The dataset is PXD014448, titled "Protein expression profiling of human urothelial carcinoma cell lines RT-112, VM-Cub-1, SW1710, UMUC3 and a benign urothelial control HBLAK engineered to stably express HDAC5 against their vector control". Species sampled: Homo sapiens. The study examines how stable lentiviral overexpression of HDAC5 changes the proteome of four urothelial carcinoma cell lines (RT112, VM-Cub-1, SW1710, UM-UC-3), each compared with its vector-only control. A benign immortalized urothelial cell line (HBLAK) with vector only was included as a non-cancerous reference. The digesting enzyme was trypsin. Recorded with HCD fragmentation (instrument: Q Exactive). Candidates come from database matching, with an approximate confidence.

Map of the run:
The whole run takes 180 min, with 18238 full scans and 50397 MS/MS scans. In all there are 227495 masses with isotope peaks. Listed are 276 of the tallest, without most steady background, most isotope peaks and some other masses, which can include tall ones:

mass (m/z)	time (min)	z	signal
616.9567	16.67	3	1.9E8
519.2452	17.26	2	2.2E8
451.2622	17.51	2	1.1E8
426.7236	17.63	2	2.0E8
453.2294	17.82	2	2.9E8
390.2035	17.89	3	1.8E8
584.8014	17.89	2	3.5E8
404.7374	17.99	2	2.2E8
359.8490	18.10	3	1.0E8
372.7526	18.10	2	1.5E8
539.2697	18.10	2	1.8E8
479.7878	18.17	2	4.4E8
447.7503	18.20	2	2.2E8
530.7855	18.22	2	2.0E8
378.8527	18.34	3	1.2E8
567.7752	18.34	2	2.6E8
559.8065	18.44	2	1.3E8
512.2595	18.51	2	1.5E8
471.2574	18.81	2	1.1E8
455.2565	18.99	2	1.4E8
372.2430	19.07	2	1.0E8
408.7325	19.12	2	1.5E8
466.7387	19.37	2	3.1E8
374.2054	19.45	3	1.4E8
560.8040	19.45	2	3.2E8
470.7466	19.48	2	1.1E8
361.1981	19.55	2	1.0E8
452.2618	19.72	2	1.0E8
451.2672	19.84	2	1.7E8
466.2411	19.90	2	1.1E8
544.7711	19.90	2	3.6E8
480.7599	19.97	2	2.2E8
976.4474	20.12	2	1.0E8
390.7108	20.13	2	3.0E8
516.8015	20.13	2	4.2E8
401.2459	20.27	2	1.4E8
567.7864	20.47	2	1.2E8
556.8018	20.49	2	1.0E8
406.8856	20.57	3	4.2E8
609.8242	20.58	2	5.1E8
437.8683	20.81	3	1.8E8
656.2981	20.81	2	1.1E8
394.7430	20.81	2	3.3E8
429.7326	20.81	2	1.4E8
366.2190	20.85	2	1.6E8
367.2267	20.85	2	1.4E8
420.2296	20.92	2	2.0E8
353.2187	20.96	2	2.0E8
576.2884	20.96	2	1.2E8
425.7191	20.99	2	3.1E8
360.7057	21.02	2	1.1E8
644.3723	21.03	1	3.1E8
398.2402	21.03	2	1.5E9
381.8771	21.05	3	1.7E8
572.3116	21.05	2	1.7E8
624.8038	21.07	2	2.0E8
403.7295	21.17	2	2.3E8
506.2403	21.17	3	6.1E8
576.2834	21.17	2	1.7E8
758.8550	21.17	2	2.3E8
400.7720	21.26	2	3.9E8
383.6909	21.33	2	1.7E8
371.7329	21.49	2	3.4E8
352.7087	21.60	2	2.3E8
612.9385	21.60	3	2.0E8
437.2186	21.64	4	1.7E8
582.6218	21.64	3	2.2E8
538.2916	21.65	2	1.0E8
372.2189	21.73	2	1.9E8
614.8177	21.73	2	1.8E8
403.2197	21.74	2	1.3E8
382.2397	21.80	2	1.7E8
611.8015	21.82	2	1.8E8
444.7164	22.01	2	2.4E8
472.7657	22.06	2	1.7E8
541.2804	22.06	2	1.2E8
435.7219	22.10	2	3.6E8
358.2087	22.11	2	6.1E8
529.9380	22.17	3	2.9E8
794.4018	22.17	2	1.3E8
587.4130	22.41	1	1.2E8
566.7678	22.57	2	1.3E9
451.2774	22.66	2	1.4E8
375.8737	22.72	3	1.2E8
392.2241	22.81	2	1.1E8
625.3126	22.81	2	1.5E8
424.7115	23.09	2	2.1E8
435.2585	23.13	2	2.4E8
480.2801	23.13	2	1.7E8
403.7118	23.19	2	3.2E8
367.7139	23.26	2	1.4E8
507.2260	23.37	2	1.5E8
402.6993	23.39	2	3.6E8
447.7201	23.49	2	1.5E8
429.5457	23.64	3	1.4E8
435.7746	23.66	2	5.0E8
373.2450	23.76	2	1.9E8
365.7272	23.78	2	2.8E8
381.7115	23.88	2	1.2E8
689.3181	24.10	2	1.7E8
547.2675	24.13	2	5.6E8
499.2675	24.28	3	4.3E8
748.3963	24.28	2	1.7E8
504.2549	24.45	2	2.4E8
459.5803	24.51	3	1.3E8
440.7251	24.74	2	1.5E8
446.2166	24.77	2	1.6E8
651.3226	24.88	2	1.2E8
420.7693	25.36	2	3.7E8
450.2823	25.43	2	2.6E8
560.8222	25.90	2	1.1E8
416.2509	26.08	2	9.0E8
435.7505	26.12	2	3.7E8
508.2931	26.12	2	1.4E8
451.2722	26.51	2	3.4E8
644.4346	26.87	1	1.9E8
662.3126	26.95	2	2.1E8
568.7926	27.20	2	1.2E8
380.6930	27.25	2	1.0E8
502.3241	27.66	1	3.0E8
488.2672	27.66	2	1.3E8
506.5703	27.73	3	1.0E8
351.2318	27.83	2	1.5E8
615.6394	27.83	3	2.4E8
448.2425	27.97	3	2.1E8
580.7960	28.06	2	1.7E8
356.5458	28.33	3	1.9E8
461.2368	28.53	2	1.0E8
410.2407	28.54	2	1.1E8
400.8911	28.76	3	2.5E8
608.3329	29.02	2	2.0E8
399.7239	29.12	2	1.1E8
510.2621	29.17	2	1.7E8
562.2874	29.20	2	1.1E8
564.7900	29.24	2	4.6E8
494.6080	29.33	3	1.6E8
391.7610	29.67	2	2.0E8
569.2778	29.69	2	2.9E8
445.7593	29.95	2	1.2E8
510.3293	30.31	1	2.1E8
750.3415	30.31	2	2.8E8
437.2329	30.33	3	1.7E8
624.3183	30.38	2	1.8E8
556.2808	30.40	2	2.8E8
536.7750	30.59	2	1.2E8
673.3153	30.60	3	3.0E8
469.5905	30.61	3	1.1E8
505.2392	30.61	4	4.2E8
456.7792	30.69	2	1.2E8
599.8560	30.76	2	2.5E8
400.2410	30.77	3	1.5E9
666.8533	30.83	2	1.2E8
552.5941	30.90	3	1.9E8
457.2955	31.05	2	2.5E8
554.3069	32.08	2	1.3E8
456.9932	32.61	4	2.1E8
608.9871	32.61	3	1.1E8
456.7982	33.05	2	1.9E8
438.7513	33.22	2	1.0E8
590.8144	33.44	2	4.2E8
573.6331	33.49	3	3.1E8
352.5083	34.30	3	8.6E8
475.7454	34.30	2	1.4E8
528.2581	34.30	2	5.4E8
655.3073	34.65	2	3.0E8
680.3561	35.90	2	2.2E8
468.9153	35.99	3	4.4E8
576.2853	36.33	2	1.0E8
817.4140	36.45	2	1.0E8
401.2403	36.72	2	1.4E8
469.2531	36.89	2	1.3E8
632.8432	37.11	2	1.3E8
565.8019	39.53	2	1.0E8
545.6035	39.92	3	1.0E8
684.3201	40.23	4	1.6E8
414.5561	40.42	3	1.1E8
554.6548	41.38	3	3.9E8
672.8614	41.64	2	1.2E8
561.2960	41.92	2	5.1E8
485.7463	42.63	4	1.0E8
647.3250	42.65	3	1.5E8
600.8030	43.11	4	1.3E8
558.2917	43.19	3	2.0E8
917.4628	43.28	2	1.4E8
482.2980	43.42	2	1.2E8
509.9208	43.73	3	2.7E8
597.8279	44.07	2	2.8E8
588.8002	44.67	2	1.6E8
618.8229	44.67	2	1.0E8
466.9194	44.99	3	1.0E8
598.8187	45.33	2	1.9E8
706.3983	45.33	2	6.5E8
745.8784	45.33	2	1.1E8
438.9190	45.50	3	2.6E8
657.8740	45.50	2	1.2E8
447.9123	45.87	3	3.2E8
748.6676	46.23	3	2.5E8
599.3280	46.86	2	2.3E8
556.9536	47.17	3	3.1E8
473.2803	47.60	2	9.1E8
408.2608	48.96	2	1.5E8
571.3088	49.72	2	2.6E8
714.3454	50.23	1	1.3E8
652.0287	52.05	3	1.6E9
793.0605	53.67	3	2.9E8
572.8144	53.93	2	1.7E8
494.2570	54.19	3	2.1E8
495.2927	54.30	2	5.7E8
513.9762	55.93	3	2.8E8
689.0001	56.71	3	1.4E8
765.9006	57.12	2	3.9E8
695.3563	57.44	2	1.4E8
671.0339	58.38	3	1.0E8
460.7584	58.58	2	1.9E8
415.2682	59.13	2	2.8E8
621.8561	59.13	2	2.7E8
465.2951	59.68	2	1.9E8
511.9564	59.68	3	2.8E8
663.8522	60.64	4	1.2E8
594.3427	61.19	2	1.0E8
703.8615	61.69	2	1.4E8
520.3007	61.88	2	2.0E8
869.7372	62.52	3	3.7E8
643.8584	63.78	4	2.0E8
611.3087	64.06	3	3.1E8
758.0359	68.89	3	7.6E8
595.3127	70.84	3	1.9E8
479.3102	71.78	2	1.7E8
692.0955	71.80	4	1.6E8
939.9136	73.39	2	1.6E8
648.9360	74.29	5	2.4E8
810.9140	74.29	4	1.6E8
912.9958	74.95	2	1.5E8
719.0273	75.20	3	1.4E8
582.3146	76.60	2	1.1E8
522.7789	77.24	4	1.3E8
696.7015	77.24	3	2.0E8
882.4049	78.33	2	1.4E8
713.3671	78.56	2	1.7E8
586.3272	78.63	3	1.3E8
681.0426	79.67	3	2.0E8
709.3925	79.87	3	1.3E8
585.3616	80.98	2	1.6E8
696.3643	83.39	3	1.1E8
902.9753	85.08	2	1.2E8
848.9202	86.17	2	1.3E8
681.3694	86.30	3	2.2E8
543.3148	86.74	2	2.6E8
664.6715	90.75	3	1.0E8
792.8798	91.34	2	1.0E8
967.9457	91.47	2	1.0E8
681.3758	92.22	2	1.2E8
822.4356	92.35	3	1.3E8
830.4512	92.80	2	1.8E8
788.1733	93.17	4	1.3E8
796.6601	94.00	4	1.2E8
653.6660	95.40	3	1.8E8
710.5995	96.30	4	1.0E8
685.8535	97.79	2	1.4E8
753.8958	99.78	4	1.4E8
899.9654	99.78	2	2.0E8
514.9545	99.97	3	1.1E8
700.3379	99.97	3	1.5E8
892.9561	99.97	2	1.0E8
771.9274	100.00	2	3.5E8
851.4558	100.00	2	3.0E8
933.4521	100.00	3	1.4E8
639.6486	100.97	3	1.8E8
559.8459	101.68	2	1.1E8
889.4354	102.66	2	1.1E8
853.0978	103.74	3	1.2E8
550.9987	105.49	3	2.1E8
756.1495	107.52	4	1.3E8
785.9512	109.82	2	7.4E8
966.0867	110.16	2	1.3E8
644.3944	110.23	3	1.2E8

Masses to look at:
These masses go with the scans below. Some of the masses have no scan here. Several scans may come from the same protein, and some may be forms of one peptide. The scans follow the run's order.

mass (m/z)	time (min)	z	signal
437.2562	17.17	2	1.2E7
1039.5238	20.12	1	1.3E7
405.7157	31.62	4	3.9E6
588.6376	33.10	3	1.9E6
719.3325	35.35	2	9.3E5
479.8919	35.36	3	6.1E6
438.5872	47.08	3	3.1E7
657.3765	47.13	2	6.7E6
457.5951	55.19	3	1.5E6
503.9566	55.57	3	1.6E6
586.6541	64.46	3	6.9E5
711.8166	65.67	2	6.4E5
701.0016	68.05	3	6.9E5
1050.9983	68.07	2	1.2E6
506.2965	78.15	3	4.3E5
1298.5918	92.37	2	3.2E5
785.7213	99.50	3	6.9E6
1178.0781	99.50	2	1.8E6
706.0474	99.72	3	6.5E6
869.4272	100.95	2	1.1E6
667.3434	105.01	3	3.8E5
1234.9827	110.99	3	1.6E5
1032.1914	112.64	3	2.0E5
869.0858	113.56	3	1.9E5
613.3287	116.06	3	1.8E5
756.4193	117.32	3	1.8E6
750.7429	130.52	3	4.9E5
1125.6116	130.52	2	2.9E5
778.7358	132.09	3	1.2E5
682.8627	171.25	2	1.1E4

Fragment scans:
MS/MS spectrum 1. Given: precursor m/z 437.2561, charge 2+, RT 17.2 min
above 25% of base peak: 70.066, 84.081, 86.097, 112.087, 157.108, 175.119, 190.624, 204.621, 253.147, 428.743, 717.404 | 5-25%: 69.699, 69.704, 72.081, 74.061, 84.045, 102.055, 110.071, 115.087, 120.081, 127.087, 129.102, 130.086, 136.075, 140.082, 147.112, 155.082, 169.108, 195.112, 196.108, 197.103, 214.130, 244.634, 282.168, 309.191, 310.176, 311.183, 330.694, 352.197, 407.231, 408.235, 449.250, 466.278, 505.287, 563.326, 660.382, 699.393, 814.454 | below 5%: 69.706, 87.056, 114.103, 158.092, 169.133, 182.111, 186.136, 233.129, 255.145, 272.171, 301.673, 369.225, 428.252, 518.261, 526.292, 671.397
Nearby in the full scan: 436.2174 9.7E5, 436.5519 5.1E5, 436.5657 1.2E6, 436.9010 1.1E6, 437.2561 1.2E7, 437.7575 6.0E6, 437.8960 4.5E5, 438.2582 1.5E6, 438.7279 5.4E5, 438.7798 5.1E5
Peaks accounted for:
204.621: b4²⁺
70.066: immonium P
253.147: b5²⁺
428.743: prec-NH3²⁺
175.119: y1
112.087: immonium R-NH3
157.108: y1-H2O
717.404: y7
197.103: b2-NH3
660.382: y6
352.197: y3-NH3
563.326: y5
155.082: int GP
214.130: b2
466.278: y4
196.108: b4-NH3²⁺
127.087: int GP-CO
244.634: b5-NH3²⁺
408.235: b4
330.694: y6²⁺
282.168: y5²⁺
505.287: b5
311.183: b3
195.112: int PP
699.393: b7
449.250: y4-NH3
158.092: y1-NH3
272.171: y2
301.673: b6²⁺
369.225: y3
255.145: y2-NH3
428.252: prec-H2O²⁺
671.397: a7
186.136: a2
Assignment: RGPPPPPR (confidence 99%)
Protein: RNA-binding motif protein, X chromosome (RBMX, P38159) (or a close relative)

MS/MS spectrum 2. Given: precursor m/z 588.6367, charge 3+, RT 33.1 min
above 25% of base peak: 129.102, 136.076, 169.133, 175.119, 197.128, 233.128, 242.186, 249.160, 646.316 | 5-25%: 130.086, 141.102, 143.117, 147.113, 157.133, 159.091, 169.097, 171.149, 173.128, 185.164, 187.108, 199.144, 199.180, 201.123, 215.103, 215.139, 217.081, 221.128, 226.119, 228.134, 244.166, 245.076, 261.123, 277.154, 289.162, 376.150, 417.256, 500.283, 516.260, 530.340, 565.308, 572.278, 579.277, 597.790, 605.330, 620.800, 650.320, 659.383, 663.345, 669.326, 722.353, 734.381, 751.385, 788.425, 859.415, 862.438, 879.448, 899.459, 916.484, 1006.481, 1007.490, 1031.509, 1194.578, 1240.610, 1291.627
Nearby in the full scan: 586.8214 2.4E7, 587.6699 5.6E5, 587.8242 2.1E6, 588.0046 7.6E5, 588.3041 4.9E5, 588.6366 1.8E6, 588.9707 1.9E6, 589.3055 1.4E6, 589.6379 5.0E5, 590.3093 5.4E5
Peaks accounted for:
136.076: immonium Y
646.316: y10²⁺
249.160: a2
175.119: y1
1031.509: y8
1291.627: y10
376.150: int PYD
916.484: y7
1194.578: y9
597.790: y9²⁺
788.425: y6
277.154: b2
659.383: y5
530.340: y4
289.162: y2
417.256: y3
516.260: y8²⁺
899.459: y7-NH3
Assignment: IYPVPYDQEELKNR (confidence 99%)
Protein: UDP-glucuronosyltransferase 1A6 (UGT1A6, P19224)

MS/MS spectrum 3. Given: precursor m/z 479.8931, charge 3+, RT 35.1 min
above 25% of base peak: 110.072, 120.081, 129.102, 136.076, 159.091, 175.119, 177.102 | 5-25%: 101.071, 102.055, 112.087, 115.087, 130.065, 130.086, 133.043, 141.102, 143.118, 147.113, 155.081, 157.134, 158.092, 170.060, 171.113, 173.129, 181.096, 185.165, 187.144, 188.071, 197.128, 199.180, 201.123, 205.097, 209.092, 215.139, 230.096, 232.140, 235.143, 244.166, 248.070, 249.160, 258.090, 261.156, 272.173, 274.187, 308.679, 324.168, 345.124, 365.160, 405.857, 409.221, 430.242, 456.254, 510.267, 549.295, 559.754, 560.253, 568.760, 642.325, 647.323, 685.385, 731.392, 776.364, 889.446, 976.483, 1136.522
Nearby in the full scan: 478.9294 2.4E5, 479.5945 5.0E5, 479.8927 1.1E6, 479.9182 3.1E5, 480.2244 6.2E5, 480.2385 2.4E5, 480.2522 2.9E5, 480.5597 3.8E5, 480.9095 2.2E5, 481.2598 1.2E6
Peaks accounted for:
120.081: immonium F
177.102: a2
110.072: immonium H
175.119: y1
510.267: y4
647.323: y5
102.055: immonium E
409.221: y3
976.483: y8
568.760: y9²⁺
776.364: y6
133.043: immonium C(cam)
158.092: y1-NH3
205.097: b2
112.087: immonium R-NH3
1136.522: y9
889.446: y7
324.168: y5²⁺
560.253: y9-NH3²⁺
559.754: y9-H2O²⁺
345.124: int PC[+57.0215]S
Assignment: GFPC[+57.0215]SLEHTFSR (confidence 99%)
Protein: UDP-glucuronosyltransferase 1A6 (UGT1A6, P19224)

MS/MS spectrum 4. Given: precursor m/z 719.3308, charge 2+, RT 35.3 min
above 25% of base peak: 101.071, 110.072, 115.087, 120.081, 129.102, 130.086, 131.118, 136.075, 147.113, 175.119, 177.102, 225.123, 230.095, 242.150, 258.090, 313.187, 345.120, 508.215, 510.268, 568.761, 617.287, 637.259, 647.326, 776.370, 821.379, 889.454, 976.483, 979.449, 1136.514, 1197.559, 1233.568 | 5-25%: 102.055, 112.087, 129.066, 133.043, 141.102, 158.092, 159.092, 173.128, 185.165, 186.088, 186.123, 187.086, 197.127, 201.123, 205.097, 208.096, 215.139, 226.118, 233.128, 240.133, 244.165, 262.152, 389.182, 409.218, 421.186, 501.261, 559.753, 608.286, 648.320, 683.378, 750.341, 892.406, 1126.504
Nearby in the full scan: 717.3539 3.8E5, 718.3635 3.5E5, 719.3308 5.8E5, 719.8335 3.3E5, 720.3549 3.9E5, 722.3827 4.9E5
Same neutral mass as scan 3, at another charge and at about the same time. Shared peaks include scan 3's y3, y4, y5, y6, y7, y8, y9 and y9²⁺.
Peaks accounted for:
177.102: a2
120.081: immonium F
617.287: y10²⁺
175.119: y1
976.483: y8
258.090: int PC[+57.0215]
647.326: y5
230.095: int PC[+57.0215]-CO
1136.514: y9
110.072: immonium H
1233.568: y10
776.370: y6
510.268: y4
568.761: y9²⁺
345.120: int PC[+57.0215]S
889.454: y7
201.123: int SL
102.055: immonium E
173.128: int SL-CO
133.043: immonium C(cam)
187.086: b2-H2O
158.092: y1-NH3
112.087: immonium R-NH3
205.097: b2
608.286: y10-H2O²⁺
559.753: y9-H2O²⁺
262.152: y2
409.218: y3
Assignment: GFPC[+57.0215]SLEHTFSR (confidence 99%)
Protein: UDP-glucuronosyltransferase 1A6 (UGT1A6, P19224)
Further peaks fit a co-eluting peptide: LQAFSAAIESC[+57.0215]NK/2 at m/z 719.85, with y1 147.113, b2 242.150, b3 313.187, y3 421.186, y4 508.215, y5 637.259, y6 750.341, y7 821.379, y9 979.449, y11 1197.559

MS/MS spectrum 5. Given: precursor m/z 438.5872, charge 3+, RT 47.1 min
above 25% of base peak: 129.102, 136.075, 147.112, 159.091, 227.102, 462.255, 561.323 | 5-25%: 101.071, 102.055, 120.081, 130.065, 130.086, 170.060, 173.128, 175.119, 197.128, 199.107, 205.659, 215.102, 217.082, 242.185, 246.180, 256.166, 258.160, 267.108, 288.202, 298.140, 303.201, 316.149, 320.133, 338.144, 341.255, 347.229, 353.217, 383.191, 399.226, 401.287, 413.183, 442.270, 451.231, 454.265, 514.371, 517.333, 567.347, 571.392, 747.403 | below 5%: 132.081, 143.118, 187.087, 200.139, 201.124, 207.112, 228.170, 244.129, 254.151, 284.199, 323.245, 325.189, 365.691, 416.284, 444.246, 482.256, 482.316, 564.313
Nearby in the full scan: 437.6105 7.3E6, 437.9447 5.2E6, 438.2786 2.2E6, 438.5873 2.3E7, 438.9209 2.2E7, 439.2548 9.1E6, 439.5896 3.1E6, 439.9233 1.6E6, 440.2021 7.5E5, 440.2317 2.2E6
Peaks accounted for:
129.102: y1-H2O
159.091: immonium W
147.112: y1
462.255: y4
561.323: y5
130.086: y1-NH3
242.185: b2
246.180: y2
102.055: immonium E
347.229: y3
341.255: b3
298.140: int VDT-H2O
747.403: y6
316.149: int VDT
454.265: int KVPE
413.183: int PEW
567.347: b5
228.170: y2-H2O
365.691: y6-NH3²⁺
323.245: b3-H2O
444.246: y4-H2O
Assignment: LKVPEWVDTVK (confidence 99%)
Protein: Small ribosomal subunit protein eS19 (RPS19, P39019)
Further peaks fit a co-eluting peptide: EHALLAYTLGVK/3 at m/z 438.92, with b2 267.108, y3 303.201, b3 338.144, y4 416.284, b4 451.231, y5 517.333, b5 564.313

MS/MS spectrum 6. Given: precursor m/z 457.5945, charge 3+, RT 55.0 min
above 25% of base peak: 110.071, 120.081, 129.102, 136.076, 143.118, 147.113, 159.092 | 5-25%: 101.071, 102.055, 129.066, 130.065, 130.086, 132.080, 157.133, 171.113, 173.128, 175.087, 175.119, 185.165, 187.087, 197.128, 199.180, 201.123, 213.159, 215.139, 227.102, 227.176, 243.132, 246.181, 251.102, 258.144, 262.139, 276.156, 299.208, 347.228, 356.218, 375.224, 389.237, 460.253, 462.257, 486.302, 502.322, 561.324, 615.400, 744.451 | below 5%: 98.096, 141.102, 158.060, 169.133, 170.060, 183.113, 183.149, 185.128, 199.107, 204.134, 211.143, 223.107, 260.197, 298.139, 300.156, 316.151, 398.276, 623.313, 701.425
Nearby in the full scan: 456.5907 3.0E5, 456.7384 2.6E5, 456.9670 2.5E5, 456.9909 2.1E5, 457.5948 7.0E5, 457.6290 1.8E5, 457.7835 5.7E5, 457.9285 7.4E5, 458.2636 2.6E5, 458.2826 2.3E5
Compared with scan 5, this peptide measures about 57.02 Da heavier. The peaks in common include scan 5's y1, y2, y3, y4 and y5. Moved by the same mass: that scan's b2 to 299.208, b3 to 398.276.
Peaks accounted for:
143.118: a1
159.092: immonium W
129.102: y1-H2O
147.113: y1
130.086: y1-NH3
171.113: b1
462.257: y4
102.055: immonium E
561.324: y5
299.208: b2
347.228: y3
246.181: y2
141.102: b2-H2O²⁺
398.276: b3
316.151: int VDT
298.139: int VDT-H2O
Assignment: [+57.0215]-LKVPEWVDTVK (confidence 85%); alternatively other (confidence 15%)
Protein: Small ribosomal subunit protein eS19 (RPS19, P39019)

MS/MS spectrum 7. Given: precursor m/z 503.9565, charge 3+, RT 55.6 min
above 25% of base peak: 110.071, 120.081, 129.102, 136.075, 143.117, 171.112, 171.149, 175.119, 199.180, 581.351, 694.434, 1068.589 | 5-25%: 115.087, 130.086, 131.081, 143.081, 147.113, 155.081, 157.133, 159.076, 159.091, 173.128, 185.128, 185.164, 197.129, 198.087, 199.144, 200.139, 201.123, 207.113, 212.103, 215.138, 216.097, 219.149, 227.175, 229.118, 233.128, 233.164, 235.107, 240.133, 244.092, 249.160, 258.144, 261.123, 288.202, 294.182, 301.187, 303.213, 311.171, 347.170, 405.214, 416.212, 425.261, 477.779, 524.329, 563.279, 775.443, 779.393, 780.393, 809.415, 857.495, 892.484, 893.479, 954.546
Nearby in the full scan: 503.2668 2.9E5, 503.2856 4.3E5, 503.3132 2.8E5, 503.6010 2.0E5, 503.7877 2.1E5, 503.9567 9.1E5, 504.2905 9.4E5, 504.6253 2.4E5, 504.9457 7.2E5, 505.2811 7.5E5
Peaks accounted for:
136.075: immonium Y
581.351: y5
175.119: y1
694.434: y6
171.112: b2
1068.589: y10
143.117: a2
110.071: immonium H
198.087: int GSA-H2O
240.133: b3-H2O
857.495: y7
258.144: b3
212.103: int GGP
425.261: y3
477.779: y8²⁺
216.097: int GSA
311.171: b4-H2O
288.202: y2
524.329: y4
954.546: y8
Assignment: LGSALGGPYLGVHLR (confidence 99%)
Protein: GDP-fucose protein O-fucosyltransferase 2 (POFUT2, Q9Y2G5)

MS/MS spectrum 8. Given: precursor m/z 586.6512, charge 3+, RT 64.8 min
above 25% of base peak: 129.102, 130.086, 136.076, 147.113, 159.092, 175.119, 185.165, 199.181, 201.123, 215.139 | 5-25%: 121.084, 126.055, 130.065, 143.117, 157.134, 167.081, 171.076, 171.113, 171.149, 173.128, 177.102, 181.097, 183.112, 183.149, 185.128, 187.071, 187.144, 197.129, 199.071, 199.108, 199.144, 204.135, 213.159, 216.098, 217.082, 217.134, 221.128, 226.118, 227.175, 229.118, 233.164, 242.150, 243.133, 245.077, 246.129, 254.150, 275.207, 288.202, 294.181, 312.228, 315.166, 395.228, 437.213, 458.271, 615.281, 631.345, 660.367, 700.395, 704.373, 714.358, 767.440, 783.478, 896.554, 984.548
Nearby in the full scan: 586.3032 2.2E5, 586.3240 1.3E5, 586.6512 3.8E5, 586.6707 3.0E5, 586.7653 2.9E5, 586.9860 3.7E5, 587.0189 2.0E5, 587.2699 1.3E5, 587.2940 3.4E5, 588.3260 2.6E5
Peaks accounted for:
136.076: immonium Y
175.119: y1
615.281: y4
704.373: b7
171.113: b2
714.358: y5
143.117: a2
437.213: b4
Assignment: LGHEPGLVQLVNYYR (confidence 90%)
Protein: Tubulin--tyrosine ligase (TTL, Q8NG68)

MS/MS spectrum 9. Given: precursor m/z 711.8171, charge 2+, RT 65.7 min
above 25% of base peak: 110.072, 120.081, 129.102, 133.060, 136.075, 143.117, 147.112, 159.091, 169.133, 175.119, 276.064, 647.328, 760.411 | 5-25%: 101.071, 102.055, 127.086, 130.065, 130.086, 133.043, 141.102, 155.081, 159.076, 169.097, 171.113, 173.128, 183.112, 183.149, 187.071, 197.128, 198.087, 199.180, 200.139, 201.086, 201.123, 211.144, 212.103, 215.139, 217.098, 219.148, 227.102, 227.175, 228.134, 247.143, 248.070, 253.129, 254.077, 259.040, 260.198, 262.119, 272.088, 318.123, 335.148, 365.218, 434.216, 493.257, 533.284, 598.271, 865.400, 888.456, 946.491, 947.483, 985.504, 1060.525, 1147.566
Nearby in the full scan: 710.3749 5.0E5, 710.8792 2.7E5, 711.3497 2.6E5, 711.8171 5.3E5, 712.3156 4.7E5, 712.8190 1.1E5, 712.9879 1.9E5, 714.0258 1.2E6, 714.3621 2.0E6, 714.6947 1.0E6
Peaks accounted for:
760.411: y6
647.328: y5
175.119: y1
276.064: b2
159.091: immonium W
434.216: y3
1147.566: y9
946.491: y7
335.148: y2
533.284: y4
133.043: immonium C(cam)
248.070: a2
1060.525: y8
318.123: y2-NH3
Assignment: DC[+57.0215]SNWINVVC[+57.0215]R (confidence 99%)
Protein: Protein furry homolog-like (FRYL, O94915)

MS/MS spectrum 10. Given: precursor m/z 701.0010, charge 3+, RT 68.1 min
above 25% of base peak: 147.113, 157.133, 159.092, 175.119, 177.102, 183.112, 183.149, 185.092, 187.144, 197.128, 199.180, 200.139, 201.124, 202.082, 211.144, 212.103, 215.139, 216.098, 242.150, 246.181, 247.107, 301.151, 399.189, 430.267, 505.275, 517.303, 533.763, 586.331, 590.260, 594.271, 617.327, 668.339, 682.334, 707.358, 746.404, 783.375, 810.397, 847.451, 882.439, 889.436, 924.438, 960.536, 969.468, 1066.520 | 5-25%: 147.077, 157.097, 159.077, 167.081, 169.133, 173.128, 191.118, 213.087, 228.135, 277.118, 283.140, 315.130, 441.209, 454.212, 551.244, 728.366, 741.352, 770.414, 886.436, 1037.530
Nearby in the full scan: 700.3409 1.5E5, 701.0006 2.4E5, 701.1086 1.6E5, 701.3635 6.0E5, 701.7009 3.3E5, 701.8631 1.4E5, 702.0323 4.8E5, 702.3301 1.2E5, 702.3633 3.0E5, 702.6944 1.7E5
Peaks accounted for:
1066.520: y9
147.113: y1
668.339: y5
969.468: y8
783.375: y6
399.189: int PSVD
216.098: int TGG
301.151: b3
533.763: y9²⁺
882.439: y7
505.275: y4
246.181: y2
202.082: b2
441.209: b5-H2O
173.128: y3²⁺
741.352: b9-H2O
283.140: b3-H2O
Assignment: NSVTGGTAAFEPSVDYC[+57.0215]VVK (confidence 99%)
Protein: Multifunctional protein CAD (CAD, P27708)

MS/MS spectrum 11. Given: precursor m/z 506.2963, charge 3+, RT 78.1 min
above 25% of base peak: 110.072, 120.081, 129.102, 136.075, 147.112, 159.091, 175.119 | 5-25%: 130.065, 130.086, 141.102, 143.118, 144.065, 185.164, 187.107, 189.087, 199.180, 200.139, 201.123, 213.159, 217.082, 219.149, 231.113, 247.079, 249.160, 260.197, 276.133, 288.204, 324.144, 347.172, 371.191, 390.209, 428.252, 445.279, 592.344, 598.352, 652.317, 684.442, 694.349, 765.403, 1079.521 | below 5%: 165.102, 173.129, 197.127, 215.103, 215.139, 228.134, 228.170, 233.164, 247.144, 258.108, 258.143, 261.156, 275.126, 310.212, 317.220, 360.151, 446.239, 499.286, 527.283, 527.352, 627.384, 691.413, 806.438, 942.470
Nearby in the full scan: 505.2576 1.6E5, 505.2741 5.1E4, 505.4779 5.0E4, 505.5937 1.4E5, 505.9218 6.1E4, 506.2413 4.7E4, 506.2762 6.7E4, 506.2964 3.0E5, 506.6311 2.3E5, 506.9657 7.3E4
Peaks accounted for:
120.081: immonium F
129.102: y1-H2O
147.112: y1
592.344: y5
130.086: y1-NH3
141.102: b3-H2O²⁺
598.352: b6
428.252: b4
371.191: int AEGL
347.172: int FQA
445.279: y4
806.438: y7
317.220: y3
691.413: y6
446.239: int VFQA
258.108: int AEG
228.170: b2
Assignment: VKAEGLLDVFQAVK (confidence 99%)
Protein: Receptor-type tyrosine-protein phosphatase epsilon (PTPRE, P23469)

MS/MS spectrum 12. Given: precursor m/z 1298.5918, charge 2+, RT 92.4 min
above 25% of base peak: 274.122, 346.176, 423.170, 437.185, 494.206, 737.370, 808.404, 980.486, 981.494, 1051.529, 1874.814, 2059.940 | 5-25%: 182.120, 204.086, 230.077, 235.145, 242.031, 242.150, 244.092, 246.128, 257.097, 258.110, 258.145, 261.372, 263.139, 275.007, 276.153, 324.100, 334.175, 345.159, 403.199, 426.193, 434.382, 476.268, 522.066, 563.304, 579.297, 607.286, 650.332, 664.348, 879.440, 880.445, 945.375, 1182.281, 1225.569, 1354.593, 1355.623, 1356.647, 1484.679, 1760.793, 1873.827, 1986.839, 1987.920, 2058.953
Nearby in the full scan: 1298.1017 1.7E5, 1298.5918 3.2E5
Peaks accounted for:
274.122: b2
437.185: b3
808.404: y8
737.370: y7
494.206: int C[+57.0215]YVA
423.170: int C[+57.0215]YV
880.445: y9 M+1
650.332: y6
879.440: y9
579.297: a5
563.304: y5
476.268: y4
607.286: b5
246.128: a2
276.153: y2
345.159: int AMAA
334.175: int YVA
258.145: y2-H2O
Assignment: LC[+57.0215]YVALDFEQEM[+15.9949]AMAASSSSLEK (confidence 65%); alternatively LC[+57.0215]YVALDFEQEMAM[+15.9949]AASSSSLEK (confidence 25%)
Protein: POTE ankyrin domain family member I (POTEI, P0CG38)

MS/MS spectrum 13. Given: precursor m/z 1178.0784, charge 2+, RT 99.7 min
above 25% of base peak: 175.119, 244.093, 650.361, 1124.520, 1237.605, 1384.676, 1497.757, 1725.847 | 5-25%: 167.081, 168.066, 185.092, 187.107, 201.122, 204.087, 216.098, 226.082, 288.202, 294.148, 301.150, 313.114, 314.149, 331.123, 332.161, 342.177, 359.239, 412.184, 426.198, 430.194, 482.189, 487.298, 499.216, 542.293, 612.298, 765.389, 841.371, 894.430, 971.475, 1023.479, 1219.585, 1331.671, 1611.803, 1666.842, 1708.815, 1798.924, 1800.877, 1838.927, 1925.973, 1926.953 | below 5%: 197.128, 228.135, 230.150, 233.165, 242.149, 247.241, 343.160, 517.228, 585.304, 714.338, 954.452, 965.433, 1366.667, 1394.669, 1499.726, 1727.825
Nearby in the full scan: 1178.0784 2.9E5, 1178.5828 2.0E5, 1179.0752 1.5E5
Peaks accounted for:
1384.676: y11
1124.520: y9
1237.605: y10
650.361: y5
1725.847: y14
175.119: y1
1497.757: y12
244.093: int NE
1611.803: y13
1023.479: y8
313.114: int NES-H2O
894.430: y7
1838.927: y15
765.389: y6
331.123: int NES
301.150: b3
359.239: y3
1925.973: y16
430.194: b4
288.202: y2
187.107: b2
226.082: int NE-H2O
612.298: b6-H2O
1708.815: y14-NH3
841.371: b8-NH3
216.098: int NE-CO
499.216: b5-H2O
342.177: int LNN
412.184: b4-H2O
487.298: y4
1219.585: y10-H2O
201.122: int SL
971.475: b9
228.135: int LN
517.228: b5
1366.667: y11-H2O
954.452: b9-NH3
343.160: int VNE
Assignment: SVNESLNNLFITEEDYQALR (confidence 99%)
Protein: Clathrin heavy chain 1 (CLTC, Q00610)

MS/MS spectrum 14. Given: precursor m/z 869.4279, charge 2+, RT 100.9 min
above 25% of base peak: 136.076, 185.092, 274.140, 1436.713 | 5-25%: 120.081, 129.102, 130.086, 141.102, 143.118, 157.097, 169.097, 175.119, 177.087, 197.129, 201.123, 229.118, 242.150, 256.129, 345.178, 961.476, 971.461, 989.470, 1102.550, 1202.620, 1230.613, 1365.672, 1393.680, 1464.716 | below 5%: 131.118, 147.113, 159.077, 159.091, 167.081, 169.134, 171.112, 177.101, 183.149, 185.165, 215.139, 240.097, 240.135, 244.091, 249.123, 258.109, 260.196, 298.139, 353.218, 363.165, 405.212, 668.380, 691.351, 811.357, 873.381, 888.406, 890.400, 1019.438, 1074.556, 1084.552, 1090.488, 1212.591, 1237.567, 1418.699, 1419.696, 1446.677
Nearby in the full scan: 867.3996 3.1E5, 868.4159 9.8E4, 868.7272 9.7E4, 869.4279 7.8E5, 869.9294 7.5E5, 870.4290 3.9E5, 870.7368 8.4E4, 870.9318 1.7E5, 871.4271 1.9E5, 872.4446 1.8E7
Peaks accounted for:
274.140: y3
136.076: immonium Y
1436.713: a12
185.092: int PS
120.081: immonium F
1464.716: b12
1230.613: b10
242.150: int LQ
177.087: y2
1365.672: a11
157.097: int PS-CO
989.470: b8
169.097: int AP
1393.680: b11
256.129: y3-H2O
345.178: y4
1102.550: b9
141.102: int AP-CO
971.461: b8-H2O
1202.620: a10
961.476: a8
890.400: b7
405.212: int LQY
159.077: y2-H2O
1212.591: b10-H2O
1074.556: a9
1084.552: b9-H2O
244.091: b2
167.081: int PS-H2O
873.381: b7-NH3
363.165: int QYA
Assignment: ENDFDRLVLQYAPSA (confidence 99%)
Protein: Coatomer subunit epsilon (COPE, O14579)

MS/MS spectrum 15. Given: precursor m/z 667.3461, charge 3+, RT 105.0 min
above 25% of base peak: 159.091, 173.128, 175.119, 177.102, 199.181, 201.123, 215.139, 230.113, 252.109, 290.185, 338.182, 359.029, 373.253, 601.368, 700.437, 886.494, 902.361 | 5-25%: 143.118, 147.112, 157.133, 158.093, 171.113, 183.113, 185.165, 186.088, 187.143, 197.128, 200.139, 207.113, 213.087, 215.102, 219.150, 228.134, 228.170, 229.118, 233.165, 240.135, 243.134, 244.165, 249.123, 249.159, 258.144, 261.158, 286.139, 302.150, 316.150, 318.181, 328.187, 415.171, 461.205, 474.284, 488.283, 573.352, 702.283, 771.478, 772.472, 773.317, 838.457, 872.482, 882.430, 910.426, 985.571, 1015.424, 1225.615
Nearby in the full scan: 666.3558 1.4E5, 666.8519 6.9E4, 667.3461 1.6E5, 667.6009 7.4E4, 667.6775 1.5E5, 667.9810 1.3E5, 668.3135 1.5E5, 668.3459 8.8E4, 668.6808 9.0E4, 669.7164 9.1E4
Peaks accounted for:
886.494: y8
902.361: b8
175.119: y1
601.368: y5
700.437: y6
373.253: y3
252.109: b2
488.283: y4
771.478: y7
773.317: b7
158.093: y1-NH3
702.283: b6
985.571: y9
328.187: int LVD
415.171: b3
286.139: int VDA
Assignment: [+57.0215]-GHYTEGAELVDAVLDVVR (confidence 65%); alternatively GH[+57.0215]YTEGAELVDAVLDVVR (confidence 10%); alternatively other (confidence 25%)
Protein: Tubulin beta-4A chain (TUBB4A, P04350) (or a close relative), if the peptide is right

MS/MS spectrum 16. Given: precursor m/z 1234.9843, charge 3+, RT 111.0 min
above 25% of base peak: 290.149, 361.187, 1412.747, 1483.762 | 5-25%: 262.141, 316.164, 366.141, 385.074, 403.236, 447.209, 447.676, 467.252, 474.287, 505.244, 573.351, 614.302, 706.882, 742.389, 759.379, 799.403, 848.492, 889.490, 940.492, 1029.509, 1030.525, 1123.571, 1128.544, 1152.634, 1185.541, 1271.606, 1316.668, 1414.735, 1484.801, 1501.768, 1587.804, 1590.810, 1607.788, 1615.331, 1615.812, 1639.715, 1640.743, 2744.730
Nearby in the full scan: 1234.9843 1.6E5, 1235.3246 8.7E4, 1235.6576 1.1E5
Peaks accounted for:
1412.747: y13
1483.762: y14
361.187: b4
290.149: b3
706.882: y13²⁺
1615.331: b33²⁺
889.490: y8
474.287: y4
1607.788: b17
1501.768: b31²⁺
742.389: y14²⁺
403.236: int AFAL
316.164: int PAF
573.351: y5
262.141: y2
Assignment: AAFALGGLGSGFASN[+0.9840]REELSALVAPAFAHTSQVLVDK (confidence 60%); alternatively AAFALGGLGSGFASNREELSALVAPAFAHTSQVLVDK picked at isotope +1 (confidence 10%); alternatively other (confidence 30%)
Protein: Multifunctional protein CAD (CAD, P27708), if the peptide is right

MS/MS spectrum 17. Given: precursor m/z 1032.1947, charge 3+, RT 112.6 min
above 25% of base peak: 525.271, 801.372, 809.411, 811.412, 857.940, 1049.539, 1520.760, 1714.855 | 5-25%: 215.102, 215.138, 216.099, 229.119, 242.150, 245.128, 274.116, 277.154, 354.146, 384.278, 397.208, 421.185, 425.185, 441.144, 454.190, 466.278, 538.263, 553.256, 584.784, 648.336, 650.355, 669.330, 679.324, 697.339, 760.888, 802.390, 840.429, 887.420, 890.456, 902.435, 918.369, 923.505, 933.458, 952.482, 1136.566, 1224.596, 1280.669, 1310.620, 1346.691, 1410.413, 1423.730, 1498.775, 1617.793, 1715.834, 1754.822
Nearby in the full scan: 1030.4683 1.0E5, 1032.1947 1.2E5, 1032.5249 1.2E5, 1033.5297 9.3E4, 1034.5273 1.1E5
Peaks accounted for:
857.940: y18²⁺
1049.539: y11
809.411: y17²⁺
1714.855: y18
1520.760: y16
525.271: y11²⁺
952.482: y10
1310.620: y14
760.888: y16²⁺
650.355: y6
697.339: b5
421.185: int SWF
1136.566: y12
1617.793: y17
466.278: y4
679.324: b5-H2O
1423.730: y15
216.099: int GGT
277.154: b2
274.116: int SW
Assignment: YLSWFLPTEGSVPPPLSSSPGGTSPSPPPR (confidence 90%)
Protein: Sphingomyelin phosphodiesterase 4 (SMPD4, Q9NXE4)

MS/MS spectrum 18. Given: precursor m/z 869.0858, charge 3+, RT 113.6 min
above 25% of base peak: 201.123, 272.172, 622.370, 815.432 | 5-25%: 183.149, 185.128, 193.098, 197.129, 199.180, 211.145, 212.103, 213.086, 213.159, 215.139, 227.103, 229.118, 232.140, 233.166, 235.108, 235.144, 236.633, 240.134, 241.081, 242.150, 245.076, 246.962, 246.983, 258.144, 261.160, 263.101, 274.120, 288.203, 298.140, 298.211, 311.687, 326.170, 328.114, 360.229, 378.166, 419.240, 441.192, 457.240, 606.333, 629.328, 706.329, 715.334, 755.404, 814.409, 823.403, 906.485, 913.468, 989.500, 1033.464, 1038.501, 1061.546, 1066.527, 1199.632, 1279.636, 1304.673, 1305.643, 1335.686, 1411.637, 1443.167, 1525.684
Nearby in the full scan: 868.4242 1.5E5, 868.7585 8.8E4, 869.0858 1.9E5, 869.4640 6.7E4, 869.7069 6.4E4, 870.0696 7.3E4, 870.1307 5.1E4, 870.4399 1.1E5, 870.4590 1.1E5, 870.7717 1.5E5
Peaks accounted for:
715.334: b7
1038.501: y9
814.409: b8
913.468: b9
457.240: b9²⁺
823.403: y7
235.108: b5-H2O²⁺
261.160: y2
Assignment: GRSDADLVVFLSC[+57.0215]FSQFTEQGNK (confidence 90%)
Protein: 2'-5'-oligoadenylate synthase 3 (OAS3, Q9Y6K5)

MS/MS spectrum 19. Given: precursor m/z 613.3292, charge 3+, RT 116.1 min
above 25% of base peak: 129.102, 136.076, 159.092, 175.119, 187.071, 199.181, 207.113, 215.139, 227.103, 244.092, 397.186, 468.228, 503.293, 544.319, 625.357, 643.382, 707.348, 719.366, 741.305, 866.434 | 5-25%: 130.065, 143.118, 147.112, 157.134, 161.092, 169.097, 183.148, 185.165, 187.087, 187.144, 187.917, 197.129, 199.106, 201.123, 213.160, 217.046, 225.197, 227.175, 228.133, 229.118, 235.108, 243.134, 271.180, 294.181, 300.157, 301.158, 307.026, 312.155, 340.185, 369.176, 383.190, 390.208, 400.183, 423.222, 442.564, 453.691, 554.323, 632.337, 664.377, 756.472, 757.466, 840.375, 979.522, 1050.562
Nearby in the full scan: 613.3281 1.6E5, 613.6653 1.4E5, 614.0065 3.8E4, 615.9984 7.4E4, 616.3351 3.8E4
Peaks accounted for:
136.076: immonium Y
719.366: y6
207.113: a2
866.434: y7
503.293: y4
175.119: y1
625.357: int PELTLA
390.208: y3
340.185: int PEL
632.337: y5
235.108: b2
979.522: y8
1050.562: y9
Assignment: AYPELTLAIFSEISQR (confidence 99%)
Protein: Protein furry homolog-like (FRYL, O94915)

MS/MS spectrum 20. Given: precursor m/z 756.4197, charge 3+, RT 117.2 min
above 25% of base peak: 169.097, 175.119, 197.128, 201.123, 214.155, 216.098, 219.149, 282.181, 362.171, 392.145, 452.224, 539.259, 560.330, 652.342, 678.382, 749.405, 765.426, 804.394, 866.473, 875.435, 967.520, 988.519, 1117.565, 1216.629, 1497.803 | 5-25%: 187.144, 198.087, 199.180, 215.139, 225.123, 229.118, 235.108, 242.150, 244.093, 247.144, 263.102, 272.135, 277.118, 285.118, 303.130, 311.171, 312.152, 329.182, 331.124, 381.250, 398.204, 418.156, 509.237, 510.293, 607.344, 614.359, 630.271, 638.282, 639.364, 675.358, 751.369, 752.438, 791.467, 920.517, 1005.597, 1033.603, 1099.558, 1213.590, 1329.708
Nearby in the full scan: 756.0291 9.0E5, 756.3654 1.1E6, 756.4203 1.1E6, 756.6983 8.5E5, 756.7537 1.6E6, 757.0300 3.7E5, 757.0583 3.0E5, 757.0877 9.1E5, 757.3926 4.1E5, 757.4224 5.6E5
Peaks accounted for:
1497.803: y13
875.435: y7
214.155: a2
1216.629: y10
1117.565: y9
282.181: int LPA
175.119: y1
988.519: y8
749.405: y13²⁺
560.330: y4
804.394: y6
242.150: b2
920.517: b9-H2O
285.118: int SQS-H2O
675.358: y5
329.182: b3
311.171: b3-H2O
225.123: b2-NH3
303.130: int SQS
381.250: int PAIV
312.152: b3-NH3
1099.558: y9-H2O
1329.708: y11
510.293: int PAIVE
1033.603: b10-H2O
Assignment: QLSQSLLPAIVELAEDAKWR (confidence 99%)
Protein: Serine/threonine-protein phosphatase 2A 65 kDa regulatory subunit A alpha isoform (PPP2R1A, P30153) (or a close relative)

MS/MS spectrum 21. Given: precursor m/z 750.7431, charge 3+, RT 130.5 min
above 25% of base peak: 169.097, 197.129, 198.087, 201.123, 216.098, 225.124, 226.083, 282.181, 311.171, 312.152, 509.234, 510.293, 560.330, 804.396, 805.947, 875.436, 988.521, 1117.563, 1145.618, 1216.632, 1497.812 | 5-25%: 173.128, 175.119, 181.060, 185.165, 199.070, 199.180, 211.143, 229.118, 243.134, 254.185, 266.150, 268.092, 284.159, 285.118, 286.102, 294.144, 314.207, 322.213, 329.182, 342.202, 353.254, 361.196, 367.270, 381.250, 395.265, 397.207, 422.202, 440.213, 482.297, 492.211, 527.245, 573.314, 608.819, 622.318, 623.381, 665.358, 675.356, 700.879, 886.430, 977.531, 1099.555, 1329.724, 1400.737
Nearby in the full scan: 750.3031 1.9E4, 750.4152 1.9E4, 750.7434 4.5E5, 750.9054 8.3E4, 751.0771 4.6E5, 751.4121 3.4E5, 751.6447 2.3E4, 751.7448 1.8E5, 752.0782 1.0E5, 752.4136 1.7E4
Relative to scan 20, this peptide measures about 17.03 Da lighter. The peaks in common include scan 20's y5, y6, y7, y8, y9, y10, y11 and y13. Shifted by that mass: scan 20's b2 to 225.124, b3 to 312.152.
Peaks accounted for:
282.181: int LPA
169.097: int PA
875.436: y7
1216.632: y10
1117.563: y9
198.087: int SQ-H2O
216.098: int SQ
988.521: y8
509.234: b5-H2O
560.330: y4
1497.812: y13
311.171: int LSQ-H2O
201.123: int LS
804.396: y6
225.124: b2
197.129: a2
805.947: y14²⁺
510.293: int PAIVE
312.152: b3
1329.724: y11
381.250: int PAIV
527.245: b5
675.356: y5
175.119: y1
173.128: int LS-CO
329.182: int LSQ
440.213: b4
422.202: b4-H2O
294.144: b3-H2O
395.265: int LLPA
665.358: y11²⁺
608.819: y10²⁺
622.318: b6-H2O
361.196: y2
211.143: int LP
314.207: int SLL
229.118: int VE
1099.555: y9-H2O
243.134: int EL
342.202: int IVE
700.879: y12²⁺
284.159: a3
Assignment: [-17.0265]-QLSQSLLPAIVELAEDAKWR (confidence 99%)
Protein: Serine/threonine-protein phosphatase 2A 65 kDa regulatory subunit A alpha isoform (PPP2R1A, P30153) (or a close relative)

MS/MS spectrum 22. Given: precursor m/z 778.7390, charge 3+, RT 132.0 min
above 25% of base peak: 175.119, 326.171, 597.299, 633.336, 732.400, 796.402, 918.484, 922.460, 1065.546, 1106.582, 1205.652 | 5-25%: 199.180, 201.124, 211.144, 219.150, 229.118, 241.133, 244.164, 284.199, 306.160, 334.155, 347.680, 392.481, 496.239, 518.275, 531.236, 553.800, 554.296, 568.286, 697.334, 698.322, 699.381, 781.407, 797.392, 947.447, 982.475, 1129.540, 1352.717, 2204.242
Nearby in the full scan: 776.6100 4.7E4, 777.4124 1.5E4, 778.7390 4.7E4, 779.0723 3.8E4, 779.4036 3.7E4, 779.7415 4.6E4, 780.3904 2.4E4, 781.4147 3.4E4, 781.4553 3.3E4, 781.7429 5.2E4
Peaks accounted for:
922.460: b8
597.299: b5
1106.582: b10
1065.546: y8-CH4SO
918.484: y7-CH4SO
633.336: y5-CH4SO
732.400: y6-CH4SO
175.119: y1
796.402: y6
326.171: int PVE
1205.652: b11
982.475: y7
568.286: y4
1129.540: y8
334.155: int FW
1352.717: b12
553.800: b10²⁺
229.118: int VE
697.334: y5
518.275: b9²⁺
201.124: int VE-CO
211.144: int PL
347.680: b6²⁺
284.199: int LAV
306.160: int FW-CO
Assignment: DRPVEPLDLAVFWVEFVM[+15.9949]R (confidence 99%)
Protein: UDP-glucuronosyltransferase 1A6 (UGT1A6, P19224) (or a close relative)

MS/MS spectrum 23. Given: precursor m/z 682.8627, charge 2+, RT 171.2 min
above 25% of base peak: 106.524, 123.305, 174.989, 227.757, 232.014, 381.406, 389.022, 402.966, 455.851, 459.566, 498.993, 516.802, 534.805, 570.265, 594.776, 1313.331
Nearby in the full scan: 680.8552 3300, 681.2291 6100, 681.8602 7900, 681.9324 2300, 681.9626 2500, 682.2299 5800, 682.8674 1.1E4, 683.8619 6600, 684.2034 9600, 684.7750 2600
Peaks accounted for:
570.265: b5
Assignment: RNQGNLYDKAGK picked at isotope +1 (confidence 30%); alternatively other (confidence 70%)
Protein: Dolichyl-diphosphooligosaccharide--protein glycosyltransferase subunit STT3B (STT3B, Q8TCJ2), if the peptide is right

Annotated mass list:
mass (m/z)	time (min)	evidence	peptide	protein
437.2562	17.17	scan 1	RGPPPPPR	RBMX (or a close relative)
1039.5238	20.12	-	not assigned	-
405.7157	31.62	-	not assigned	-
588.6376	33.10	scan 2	IYPVPYDQEELKNR	UGT1A6
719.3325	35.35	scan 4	GFPC[+57.0215]SLEHTFSR	UGT1A6
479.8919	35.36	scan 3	GFPC[+57.0215]SLEHTFSR	UGT1A6
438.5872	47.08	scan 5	LKVPEWVDTVK	RPS19
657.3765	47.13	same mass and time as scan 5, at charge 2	LKVPEWVDTVK	RPS19
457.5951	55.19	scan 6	[+57.0215]-LKVPEWVDTVK	RPS19
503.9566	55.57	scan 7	LGSALGGPYLGVHLR	POFUT2
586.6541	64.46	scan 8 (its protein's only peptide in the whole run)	LGHEPGLVQLVNYYR	TTL (rests on one peptide)
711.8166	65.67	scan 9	DC[+57.0215]SNWINVVC[+57.0215]R	FRYL
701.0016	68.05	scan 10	NSVTGGTAAFEPSVDYC[+57.0215]VVK	CAD
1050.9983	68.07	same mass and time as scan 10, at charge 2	NSVTGGTAAFEPSVDYC[+57.0215]VVK	CAD
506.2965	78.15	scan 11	VKAEGLLDVFQAVK	PTPRE
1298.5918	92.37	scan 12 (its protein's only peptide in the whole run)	LC[+57.0215]YVALDFEQEM[+15.9949]AMAASSSSLEK (site uncertain)	POTEI (rests on one peptide)
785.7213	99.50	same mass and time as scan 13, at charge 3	SVNESLNNLFITEEDYQALR	CLTC
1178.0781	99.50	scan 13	SVNESLNNLFITEEDYQALR	CLTC
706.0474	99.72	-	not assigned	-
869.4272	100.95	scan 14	ENDFDRLVLQYAPSA	COPE
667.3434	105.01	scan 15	[+57.0215]-GHYTEGAELVDAVLDVVR (uncertain)	TUBB4A (or a close relative), if the peptide is right
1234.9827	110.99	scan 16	AAFALGGLGSGFASN[+0.9840]REELSALVAPAFAHTSQVLVDK (uncertain)	CAD, if the peptide is right
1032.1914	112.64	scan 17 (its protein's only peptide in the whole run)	YLSWFLPTEGSVPPPLSSSPGGTSPSPPPR	SMPD4 (rests on one peptide)
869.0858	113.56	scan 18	GRSDADLVVFLSC[+57.0215]FSQFTEQGNK	OAS3
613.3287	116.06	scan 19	AYPELTLAIFSEISQR	FRYL
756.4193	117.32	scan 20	QLSQSLLPAIVELAEDAKWR	PPP2R1A (or a close relative)
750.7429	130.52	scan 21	[-17.0265]-QLSQSLLPAIVELAEDAKWR	PPP2R1A (or a close relative)
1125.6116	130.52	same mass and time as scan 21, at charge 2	[-17.0265]-QLSQSLLPAIVELAEDAKWR	PPP2R1A (or a close relative)
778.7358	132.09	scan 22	DRPVEPLDLAVFWVEFVM[+15.9949]R	UGT1A6 (or a close relative)
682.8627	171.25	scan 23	RNQGNLYDKAGK picked at isotope +1 (only a guess)	STT3B, if the peptide is right

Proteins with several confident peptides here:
- Scans 2, 3, 4 and 22: 3 peptides of UDP-glucuronosyltransferase 1A6 (UGT1A6, P19224). These scans cover residues 77-90, 173-184 and 448-466 of its 532 residues. 1 of the peptides could also come from a close relative.
- Scans 9 and 19: 2 peptides of Protein furry homolog-like (FRYL, O94915). These scans cover residues 1278-1293 and 2159-2169 of its 3013 residues.